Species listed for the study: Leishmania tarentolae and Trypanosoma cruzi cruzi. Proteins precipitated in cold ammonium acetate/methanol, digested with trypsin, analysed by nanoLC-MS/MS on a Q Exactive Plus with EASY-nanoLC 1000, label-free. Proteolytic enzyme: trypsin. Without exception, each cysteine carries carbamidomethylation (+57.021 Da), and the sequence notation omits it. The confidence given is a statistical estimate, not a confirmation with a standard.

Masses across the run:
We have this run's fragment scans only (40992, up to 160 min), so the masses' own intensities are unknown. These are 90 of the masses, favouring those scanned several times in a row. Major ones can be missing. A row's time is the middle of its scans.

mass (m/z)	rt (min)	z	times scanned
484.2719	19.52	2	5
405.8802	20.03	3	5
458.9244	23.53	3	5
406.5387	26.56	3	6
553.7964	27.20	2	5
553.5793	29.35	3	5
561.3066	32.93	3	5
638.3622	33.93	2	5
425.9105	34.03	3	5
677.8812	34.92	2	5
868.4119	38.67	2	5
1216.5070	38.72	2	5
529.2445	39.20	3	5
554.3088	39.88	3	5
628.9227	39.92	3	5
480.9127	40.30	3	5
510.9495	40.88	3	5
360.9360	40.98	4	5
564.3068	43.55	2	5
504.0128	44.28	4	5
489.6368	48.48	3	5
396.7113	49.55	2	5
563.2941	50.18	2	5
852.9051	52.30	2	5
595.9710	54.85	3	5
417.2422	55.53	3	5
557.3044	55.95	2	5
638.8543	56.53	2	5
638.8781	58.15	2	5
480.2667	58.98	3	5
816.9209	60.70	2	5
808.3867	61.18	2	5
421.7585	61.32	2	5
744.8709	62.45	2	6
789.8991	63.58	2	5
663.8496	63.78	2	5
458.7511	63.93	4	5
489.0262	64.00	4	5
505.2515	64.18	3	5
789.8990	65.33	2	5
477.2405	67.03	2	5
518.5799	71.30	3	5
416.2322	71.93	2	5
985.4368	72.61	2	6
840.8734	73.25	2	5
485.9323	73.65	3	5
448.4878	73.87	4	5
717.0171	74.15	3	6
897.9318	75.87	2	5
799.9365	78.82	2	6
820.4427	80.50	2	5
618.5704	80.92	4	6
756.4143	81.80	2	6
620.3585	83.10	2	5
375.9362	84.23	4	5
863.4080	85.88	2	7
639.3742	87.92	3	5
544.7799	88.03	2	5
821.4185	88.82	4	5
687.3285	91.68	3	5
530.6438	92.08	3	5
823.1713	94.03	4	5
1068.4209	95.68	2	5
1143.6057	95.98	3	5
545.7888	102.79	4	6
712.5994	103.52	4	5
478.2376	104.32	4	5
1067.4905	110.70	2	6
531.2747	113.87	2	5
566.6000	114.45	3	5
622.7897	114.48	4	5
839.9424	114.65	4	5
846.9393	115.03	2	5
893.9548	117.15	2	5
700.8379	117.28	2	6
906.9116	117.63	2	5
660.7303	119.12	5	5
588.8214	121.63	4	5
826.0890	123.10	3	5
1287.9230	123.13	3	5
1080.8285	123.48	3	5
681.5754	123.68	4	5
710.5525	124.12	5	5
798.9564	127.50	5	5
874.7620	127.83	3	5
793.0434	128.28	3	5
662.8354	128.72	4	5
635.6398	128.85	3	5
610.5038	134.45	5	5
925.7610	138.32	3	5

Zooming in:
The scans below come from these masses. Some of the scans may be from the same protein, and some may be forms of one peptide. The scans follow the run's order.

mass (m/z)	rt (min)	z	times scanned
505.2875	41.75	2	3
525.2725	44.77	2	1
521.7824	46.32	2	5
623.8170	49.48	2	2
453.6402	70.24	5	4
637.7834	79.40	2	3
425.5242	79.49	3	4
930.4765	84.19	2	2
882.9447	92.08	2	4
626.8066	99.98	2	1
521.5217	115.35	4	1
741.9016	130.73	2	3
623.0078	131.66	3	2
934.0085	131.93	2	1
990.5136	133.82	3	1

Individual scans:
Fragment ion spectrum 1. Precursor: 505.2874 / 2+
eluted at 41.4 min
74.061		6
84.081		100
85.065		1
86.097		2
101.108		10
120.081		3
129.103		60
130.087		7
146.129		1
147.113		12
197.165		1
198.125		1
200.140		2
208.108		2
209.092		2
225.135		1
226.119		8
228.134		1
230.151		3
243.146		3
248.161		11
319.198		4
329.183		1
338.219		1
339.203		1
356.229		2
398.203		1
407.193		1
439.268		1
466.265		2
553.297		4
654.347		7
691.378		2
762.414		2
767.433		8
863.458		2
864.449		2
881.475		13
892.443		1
Fragment annotation:
147.113	y1 +K
248.161	y2 +T
881.475	y7
762.414	b6
863.458	b7 +T
129.103	y1-H2O
130.087	y1-NH3
230.151	y2-H2O
864.449	y7-NH3
101.108	a1
74.061	imm(T)
84.081	imm(K-NH3)
86.097	imm(L/I)
ID: KLQQYTTK, probability 60%
Protein: Uncharacterized protein (ECC02_005694, A0A7J6Y4U6, Trypanosoma cruzi), if the peptide is right

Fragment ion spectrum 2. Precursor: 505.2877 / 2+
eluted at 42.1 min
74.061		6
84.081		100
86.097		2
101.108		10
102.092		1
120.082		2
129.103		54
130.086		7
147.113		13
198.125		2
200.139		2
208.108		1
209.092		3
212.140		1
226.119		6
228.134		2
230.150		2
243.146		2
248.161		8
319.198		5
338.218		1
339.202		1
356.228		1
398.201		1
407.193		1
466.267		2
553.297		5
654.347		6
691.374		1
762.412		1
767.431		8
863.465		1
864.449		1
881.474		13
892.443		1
Fragment annotation:
147.113	y1 +K
248.161	y2 +T
881.474	y7
762.412	b6
863.465	b7 +T
129.103	y1-H2O
130.086	y1-NH3
230.150	y2-H2O
864.449	y7-NH3
101.108	a1
74.061	imm(T)
84.081	imm(K-NH3)
86.097	imm(L/I)
ID: KLQQYTTK, probability 60%
Protein: Uncharacterized protein (ECC02_005694, A0A7J6Y4U6, Trypanosoma cruzi), if the peptide is right

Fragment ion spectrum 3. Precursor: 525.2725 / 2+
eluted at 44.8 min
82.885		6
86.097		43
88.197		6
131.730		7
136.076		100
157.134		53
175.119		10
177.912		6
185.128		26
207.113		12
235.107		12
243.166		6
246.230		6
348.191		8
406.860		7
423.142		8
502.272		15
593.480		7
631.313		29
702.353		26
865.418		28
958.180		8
Fragment annotation:
175.119	y1 +R
502.272	y4 +AQQ
631.313	y5 +E
702.353	y6 +A
865.418	y7 +Y
185.128	b2 +AL
348.191	b3 +Y
157.134	a2
207.113	internal YA-CO
235.107	internal YA
86.097	imm(L/I)
136.076	imm(Y)
ID: ALYAEAQQR, probability 99%
Protein: Kinetoplast polyadenylation/uridylation factor 1 (LtaPh_1800100, A0A640KEI5)

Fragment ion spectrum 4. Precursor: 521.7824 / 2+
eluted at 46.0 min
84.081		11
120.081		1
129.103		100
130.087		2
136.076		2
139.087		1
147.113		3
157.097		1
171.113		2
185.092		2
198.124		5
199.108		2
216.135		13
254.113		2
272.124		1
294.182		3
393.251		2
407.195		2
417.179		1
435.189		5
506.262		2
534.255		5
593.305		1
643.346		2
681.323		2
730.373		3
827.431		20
Fragment annotation:
147.113	y1 +K
294.182	y2 +F
393.251	y3 +V
643.346	y5 +SY
730.373	y6 +S
827.431	y7 +P
216.135	b2 +SK
129.103	y1-H2O
130.087	y1-NH3
198.124	b2-H2O
199.108	b2-NH3
254.113	internal PSS-H2O
272.124	internal PSS
435.189	internal PSSY
534.255	internal PSSYV
681.323	internal PSSYVF
84.081	imm(K-NH3)
120.081	imm(F)
136.076	imm(Y)
ID: SKPSSYVFK, probability 99%
Protein: Chromosome passenger complex (CPC) protein INCENP N terminal (LtaPh_3539500, A0A640KUY9)

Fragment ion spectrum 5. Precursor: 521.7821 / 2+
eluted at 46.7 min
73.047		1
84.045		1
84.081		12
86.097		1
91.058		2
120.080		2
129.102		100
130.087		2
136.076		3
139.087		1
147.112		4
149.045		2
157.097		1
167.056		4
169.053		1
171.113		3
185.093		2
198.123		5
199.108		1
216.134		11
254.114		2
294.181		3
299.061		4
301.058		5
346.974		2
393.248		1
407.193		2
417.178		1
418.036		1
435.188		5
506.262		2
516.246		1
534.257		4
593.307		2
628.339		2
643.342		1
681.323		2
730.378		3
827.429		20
The same precursor as scan 4. The peaks in common include scan 4's b2, y1, y2, y3, y5, y6 and y7.
Fragment annotation:
147.112	y1 +K
294.181	y2 +F
393.248	y3 +V
643.342	y5 +SY
730.378	y6 +S
827.429	y7 +P
216.134	b2 +SK
129.102	y1-H2O
130.087	y1-NH3
198.123	b2-H2O
199.108	b2-NH3
435.188	internal PSSY
534.257	internal PSSYV
681.323	internal PSSYVF
84.081	imm(K-NH3)
120.080	imm(F)
136.076	imm(Y)
ID: SKPSSYVFK, probability 99%
Protein: Chromosome passenger complex (CPC) protein INCENP N terminal (LtaPh_3539500, A0A640KUY9)

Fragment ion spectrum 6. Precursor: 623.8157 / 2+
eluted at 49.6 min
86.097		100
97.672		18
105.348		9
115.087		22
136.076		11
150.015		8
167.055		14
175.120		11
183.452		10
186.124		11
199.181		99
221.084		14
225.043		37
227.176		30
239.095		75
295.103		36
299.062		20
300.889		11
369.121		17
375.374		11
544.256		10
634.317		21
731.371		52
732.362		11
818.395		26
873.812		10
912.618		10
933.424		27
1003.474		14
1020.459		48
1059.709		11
Fragment annotation:
175.120	y1 +R
634.317	y6
731.371	y7 +P
818.395	y8 +S
933.424	y9 +D
1020.459	y10 +S
227.176	b2 +LL
199.181	a2
86.097	imm(L/I)
ID: LLSDSPPSSTSR, probability 99%
Protein: Uncharacterized protein (LtaPh_2416000, A0A640KHH7)

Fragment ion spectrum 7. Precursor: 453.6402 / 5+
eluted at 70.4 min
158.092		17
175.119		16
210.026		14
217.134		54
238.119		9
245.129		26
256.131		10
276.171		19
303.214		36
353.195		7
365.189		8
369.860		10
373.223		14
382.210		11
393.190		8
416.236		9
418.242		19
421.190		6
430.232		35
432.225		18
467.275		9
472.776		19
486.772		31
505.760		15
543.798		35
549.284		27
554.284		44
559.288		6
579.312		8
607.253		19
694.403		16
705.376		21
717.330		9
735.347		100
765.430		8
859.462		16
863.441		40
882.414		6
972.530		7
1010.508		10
Fragment annotation:
175.119	y1 +R
705.376	y6
353.195	y6²⁺
863.441	y8 +SA
432.225	y8²⁺
559.288	y16³⁺
859.462	b8
430.232	b8²⁺
972.530	b9 +I
486.772	b9²⁺
158.092	y1-NH3
ID: TRLM[Oxidation]AGGRIAATWSASALVCR, probability 90%
Protein: Uncharacterized protein (ECC02_010600, A0A7J6XRI8, Trypanosoma cruzi)

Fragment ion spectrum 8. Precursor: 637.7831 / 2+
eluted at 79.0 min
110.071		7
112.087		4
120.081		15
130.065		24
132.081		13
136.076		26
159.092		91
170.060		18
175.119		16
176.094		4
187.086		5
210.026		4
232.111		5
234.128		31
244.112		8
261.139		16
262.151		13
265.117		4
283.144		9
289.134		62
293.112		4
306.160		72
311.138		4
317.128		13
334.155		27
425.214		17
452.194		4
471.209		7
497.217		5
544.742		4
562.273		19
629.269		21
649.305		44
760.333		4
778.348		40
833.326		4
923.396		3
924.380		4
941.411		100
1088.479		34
Fragment annotation:
175.119	y1 +R
262.151	y2 +S
425.214	y3 +Y
562.273	y4 +H
649.305	y5 +S
778.348	y6 +E
941.411	y7 +Y
471.209	y7²⁺
1088.479	y8 +F
544.742	y8²⁺
334.155	b2 +WF
497.217	b3 +Y
760.333	y6-H2O
923.396	y7-H2O
924.380	y7-NH3
306.160	a2
629.269	precursor-NH3²⁺
265.117	internal YE-CO
283.144	internal FY-CO
293.112	internal YE
311.138	internal FY
110.071	imm(H)
112.087	imm(R-NH3)
120.081	imm(F)
136.076	imm(Y)
159.092	imm(W)
ID: WFYESHYSR, probability 99%
Protein: Chromosome passenger complex (CPC) protein INCENP N terminal (LtaPh_3539500, A0A640KUY9)

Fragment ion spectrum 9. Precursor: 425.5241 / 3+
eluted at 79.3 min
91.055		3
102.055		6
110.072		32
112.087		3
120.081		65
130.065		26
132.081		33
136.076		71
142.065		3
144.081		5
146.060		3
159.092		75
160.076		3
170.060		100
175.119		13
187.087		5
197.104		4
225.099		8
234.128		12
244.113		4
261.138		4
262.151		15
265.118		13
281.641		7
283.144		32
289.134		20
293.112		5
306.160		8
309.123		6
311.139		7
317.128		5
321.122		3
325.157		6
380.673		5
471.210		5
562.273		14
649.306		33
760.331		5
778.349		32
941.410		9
Same neutral mass as scan 8, in a different charge state and at about the same time. Recurring here: that scan's y1, y2, y4, y5, y6, y7 and y7²⁺.
Fragment annotation:
175.119	y1 +R
262.151	y2 +S
562.273	y4 +HY
281.641	y4²⁺
649.306	y5 +S
325.157	y5²⁺
778.349	y6 +E
941.410	y7 +Y
471.210	y7²⁺
760.331	y6-H2O
380.673	y6-H2O²⁺
306.160	a2
197.104	internal SH-CO
225.099	internal SH
265.118	internal YE-CO
283.144	internal FY-CO
293.112	internal YE
311.139	internal FY
102.055	imm(E)
110.072	imm(H)
112.087	imm(R-NH3)
120.081	imm(F)
136.076	imm(Y)
159.092	imm(W)
ID: WFYESHYSR, probability 99%
Protein: Chromosome passenger complex (CPC) protein INCENP N terminal (LtaPh_3539500, A0A640KUY9)

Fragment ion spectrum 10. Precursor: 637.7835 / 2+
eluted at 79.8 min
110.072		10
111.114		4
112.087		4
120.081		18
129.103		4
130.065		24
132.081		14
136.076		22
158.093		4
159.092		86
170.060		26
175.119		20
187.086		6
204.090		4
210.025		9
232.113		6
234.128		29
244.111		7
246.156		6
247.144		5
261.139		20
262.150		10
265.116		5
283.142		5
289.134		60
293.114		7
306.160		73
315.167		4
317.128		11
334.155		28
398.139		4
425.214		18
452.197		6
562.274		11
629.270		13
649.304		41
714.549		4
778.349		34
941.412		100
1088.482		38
Same precursor as scan 8. The peaks in common include scan 8's y1, y2, y3, y4, y5, y6, y7 and y8.
Fragment annotation:
175.119	y1 +R
262.150	y2 +S
425.214	y3 +Y
562.274	y4 +H
649.304	y5 +S
778.349	y6 +E
941.412	y7 +Y
1088.482	y8 +F
334.155	b2 +WF
158.093	y1-NH3
306.160	a2
629.270	precursor-NH3²⁺
265.116	internal YE-CO
293.114	internal YE
110.072	imm(H)
112.087	imm(R-NH3)
120.081	imm(F)
136.076	imm(Y)
159.092	imm(W)
ID: WFYESHYSR, probability 99%
Protein: Chromosome passenger complex (CPC) protein INCENP N terminal (LtaPh_3539500, A0A640KUY9)

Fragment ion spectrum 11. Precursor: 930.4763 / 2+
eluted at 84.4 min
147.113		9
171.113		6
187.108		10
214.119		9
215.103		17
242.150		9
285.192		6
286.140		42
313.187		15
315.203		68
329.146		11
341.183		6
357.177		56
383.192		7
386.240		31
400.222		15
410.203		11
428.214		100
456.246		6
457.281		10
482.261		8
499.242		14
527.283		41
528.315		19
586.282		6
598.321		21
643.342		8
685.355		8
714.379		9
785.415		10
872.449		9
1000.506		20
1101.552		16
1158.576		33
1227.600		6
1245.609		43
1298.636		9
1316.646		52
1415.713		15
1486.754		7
Fragment annotation: no assignments
ID: no peptide assigned

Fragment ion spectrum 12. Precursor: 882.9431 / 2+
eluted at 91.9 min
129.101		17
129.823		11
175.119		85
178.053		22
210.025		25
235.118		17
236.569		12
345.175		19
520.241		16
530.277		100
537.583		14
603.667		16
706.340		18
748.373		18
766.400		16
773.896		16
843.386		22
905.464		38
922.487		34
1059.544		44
Fragment annotation:
175.119	y1 +R
922.487	y7
1059.544	y8 +H
530.277	y8²⁺
706.340	b6
905.464	y7-NH3
ID: YTVNDLHLRDPEHR, probability 60%
Protein: C2 domain-containing protein (C3747_19g145, A0A2V2XBD4, Trypanosoma cruzi), if the peptide is right

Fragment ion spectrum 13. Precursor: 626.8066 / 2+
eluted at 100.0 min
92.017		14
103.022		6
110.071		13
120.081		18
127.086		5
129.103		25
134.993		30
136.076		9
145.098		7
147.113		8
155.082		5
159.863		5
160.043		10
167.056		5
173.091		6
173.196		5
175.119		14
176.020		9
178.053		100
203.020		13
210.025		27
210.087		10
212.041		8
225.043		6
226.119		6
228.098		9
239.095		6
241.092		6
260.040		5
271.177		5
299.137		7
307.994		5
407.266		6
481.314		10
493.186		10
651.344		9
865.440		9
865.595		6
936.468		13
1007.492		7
Fragment annotation:
147.113	y1 +K
407.266	y3 +FL
651.344	y5 +DE
865.440	y7 +DV
936.468	y8 +A
1007.492	y9 +A
129.103	y1-H2O
228.098	b3-H2O
299.137	b4-H2O
120.081	imm(F)
ID: GSTAADVDEFLK, probability 99%
Protein: Kinetoplast polyadenylation/uridylation factor 1 (LtaPh_1800100, A0A640KEI5)

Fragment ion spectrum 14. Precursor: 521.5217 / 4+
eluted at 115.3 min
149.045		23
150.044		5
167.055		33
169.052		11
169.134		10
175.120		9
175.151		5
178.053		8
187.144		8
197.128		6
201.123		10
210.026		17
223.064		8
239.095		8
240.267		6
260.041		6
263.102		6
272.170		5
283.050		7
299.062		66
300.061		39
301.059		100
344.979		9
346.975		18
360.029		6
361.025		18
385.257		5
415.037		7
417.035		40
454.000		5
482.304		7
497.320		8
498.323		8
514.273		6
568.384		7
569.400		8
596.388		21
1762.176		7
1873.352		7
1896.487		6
Fragment annotation: no assignments
ID: unidentified

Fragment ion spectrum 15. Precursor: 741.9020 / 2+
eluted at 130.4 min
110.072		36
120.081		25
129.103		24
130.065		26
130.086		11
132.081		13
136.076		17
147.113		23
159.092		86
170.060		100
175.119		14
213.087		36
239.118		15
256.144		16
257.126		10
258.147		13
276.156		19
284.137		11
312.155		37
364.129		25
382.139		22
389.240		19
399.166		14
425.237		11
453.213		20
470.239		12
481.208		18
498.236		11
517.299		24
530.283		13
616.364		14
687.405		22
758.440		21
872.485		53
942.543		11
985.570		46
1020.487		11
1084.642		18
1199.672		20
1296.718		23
Fragment annotation:
147.113	y1 +K
276.156	y2 +E
389.240	y3 +I
517.299	y4 +Q
616.364	y5 +V
687.405	y6 +A
758.440	y7 +A
872.485	y8 +N
985.570	y9 +I
1084.642	y10 +V
1199.672	y11 +D
1296.718	y12 +P
284.137	b2 +WP
399.166	b3 +D
498.236	b4 +V
129.103	y1-H2O
130.086	y1-NH3
258.147	y2-H2O
256.144	a2
470.239	a4
213.087	internal PD
257.126	internal NAA
312.155	internal PDV
425.237	internal PDVI
159.092	imm(W)
ID: WPDVINAAVQIEK, probability 99%
Protein: Chromosome passenger complex (CPC) protein INCENP N terminal (LtaPh_3539500, A0A640KUY9)

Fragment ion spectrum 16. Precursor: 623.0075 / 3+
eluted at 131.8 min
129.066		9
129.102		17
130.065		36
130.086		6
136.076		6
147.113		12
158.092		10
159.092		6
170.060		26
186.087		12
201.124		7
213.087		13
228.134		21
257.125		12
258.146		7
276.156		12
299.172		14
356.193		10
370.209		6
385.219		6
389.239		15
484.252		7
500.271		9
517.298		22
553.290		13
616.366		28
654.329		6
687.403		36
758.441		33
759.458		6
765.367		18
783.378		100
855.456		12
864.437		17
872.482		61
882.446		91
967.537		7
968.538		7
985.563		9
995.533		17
Relative to scan 15, the neutral mass is about 384.21 Da heavier. The peaks in common include that scan's y2, y3, y4, y5, y6, y7, y8 and y9. Moved by the same mass: scan 15's b3 to 783.378 (b6 here), b4 to 882.446 (b7 here).
Fragment annotation:
147.113	y1 +K
276.156	y2 +E
389.239	y3 +I
517.298	y4 +Q
616.366	y5 +V
687.403	y6 +A
758.441	y7 +A
872.482	y8 +N
985.563	y9 +I
385.219	b3 +EVR
783.378	b6 +WPD
882.446	b7 +V
995.533	b8 +I
129.102	y1-H2O
130.086	y1-NH3
258.146	y2-H2O
500.271	y4-NH3
855.456	y8-NH3
968.538	y9-NH3
553.290	b4-H2O
765.367	b6-H2O
864.437	b7-H2O
201.124	a2
967.537	a8
158.092	internal NA-CO
186.087	internal NA
213.087	internal PD
228.134	internal IN
257.125	internal NAA
299.172	internal INA
356.193	internal NAAV
370.209	internal INAA
159.092	imm(W)
ID: EVRWPDVINAAVQIEK, probability 99%
Protein: Chromosome passenger complex (CPC) protein INCENP N terminal (LtaPh_3539500, A0A640KUY9)

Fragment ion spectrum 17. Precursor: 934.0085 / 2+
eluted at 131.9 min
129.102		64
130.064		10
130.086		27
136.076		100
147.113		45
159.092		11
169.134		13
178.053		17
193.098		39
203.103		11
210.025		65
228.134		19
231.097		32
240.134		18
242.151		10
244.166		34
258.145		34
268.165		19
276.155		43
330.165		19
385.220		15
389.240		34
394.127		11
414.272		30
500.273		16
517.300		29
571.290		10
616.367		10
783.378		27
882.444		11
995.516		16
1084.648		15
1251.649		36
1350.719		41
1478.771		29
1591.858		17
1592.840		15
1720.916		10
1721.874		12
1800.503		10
The same neutral mass as scan 16, in a different charge state and at about the same time. The peaks in common include that scan's b3, b6, b7, y1, y2, y3, y4 and y5.
Fragment annotation:
147.113	y1 +K
276.155	y2 +E
389.240	y3 +I
517.300	y4 +Q
616.367	y5 +V
1084.648	y10
385.220	b3 +EVR
571.290	b4 +W
783.378	b6 +PD
882.444	b7 +V
1251.649	b11
1350.719	b12 +V
1478.771	b13 +Q
1591.858	b14 +I
1720.916	b15 +E
129.102	y1-H2O
130.086	y1-NH3
258.145	y2-H2O
500.273	y4-NH3
228.134	internal IN
242.151	internal QI
159.092	imm(W)
ID: EVRWPDVINAAVQIEK, probability 99%
Protein: Chromosome passenger complex (CPC) protein INCENP N terminal (LtaPh_3539500, A0A640KUY9)

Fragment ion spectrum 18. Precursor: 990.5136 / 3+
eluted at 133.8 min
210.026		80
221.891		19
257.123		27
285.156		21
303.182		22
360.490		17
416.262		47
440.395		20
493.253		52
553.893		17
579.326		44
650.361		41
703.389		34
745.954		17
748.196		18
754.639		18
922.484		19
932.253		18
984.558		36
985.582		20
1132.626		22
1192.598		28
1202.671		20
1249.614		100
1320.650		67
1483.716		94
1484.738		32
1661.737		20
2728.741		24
Fragment annotation:
303.182	y2 +QR
416.262	y3 +L
579.326	y4 +Y
650.361	y5 +A
1192.598	y10
1249.614	y11 +G
1320.650	y12 +A
1483.716	y13 +Y
285.156	b3 +VAN
493.253	b5 +HA
703.389	b7 +PL
984.558	b10 +PAL
1202.671	b12 +FA
257.123	internal AQG
ID: VANHAPLPALFAQGVYAGGQEEVAYLQR, probability 90%
Protein: Uncharacterized protein (LtaPh_2416000, A0A640KHH7)

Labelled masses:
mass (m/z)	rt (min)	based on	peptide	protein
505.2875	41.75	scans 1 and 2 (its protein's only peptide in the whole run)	KLQQYTTK (uncertain)	Uncharacterized protein (A0A7J6Y4U6), if the peptide is right (rests on one peptide)
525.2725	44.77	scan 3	ALYAEAQQR	Kinetoplast polyadenylation/uridylation factor 1 (A0A640KEI5)
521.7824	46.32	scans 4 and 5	SKPSSYVFK	Chromosome passenger complex (CPC) protein INCENP N terminal (A0A640KUY9)
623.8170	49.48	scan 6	LLSDSPPSSTSR	Uncharacterized protein (A0A640KHH7)
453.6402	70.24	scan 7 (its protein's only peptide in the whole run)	TRLM[Oxidation]AGGRIAATWSASALVCR	Uncharacterized protein (A0A7J6XRI8) (rests on one peptide)
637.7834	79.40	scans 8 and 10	WFYESHYSR	Chromosome passenger complex (CPC) protein INCENP N terminal (A0A640KUY9)
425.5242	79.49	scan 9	WFYESHYSR	Chromosome passenger complex (CPC) protein INCENP N terminal (A0A640KUY9)
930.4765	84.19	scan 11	unlabelled	-
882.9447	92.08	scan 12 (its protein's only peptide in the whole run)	YTVNDLHLRDPEHR (uncertain)	C2 domain-containing protein (A0A2V2XBD4), if the peptide is right (rests on one peptide)
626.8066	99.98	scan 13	GSTAADVDEFLK	Kinetoplast polyadenylation/uridylation factor 1 (A0A640KEI5)
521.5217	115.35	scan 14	unlabelled	-
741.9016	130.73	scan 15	WPDVINAAVQIEK	Chromosome passenger complex (CPC) protein INCENP N terminal (A0A640KUY9)
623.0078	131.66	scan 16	EVRWPDVINAAVQIEK	Chromosome passenger complex (CPC) protein INCENP N terminal (A0A640KUY9)
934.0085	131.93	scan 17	EVRWPDVINAAVQIEK	Chromosome passenger complex (CPC) protein INCENP N terminal (A0A640KUY9)
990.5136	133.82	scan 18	VANHAPLPALFAQGVYAGGQEEVAYLQR	Uncharacterized protein (A0A640KHH7)

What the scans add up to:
- Scans 3 and 13: 2 peptides of Kinetoplast polyadenylation/uridylation factor 1 (LtaPh_1800100, A0A640KEI5). These scans cover residues 517-525 and 546-557 of its 1002 residues.
- Scans 4, 5, 8, 9, 10, 15, 16 and 17: 4 peptides of Chromosome passenger complex (CPC) protein INCENP N terminal (LtaPh_3539500, A0A640KUY9). These scans cover residues 547-555 and 575-599 of its 604 residues.
- Scans 6 and 18: 2 peptides of Uncharacterized protein (LtaPh_2416000, A0A640KHH7). These scans cover residues 309-320 and 894-921 of its 967 residues.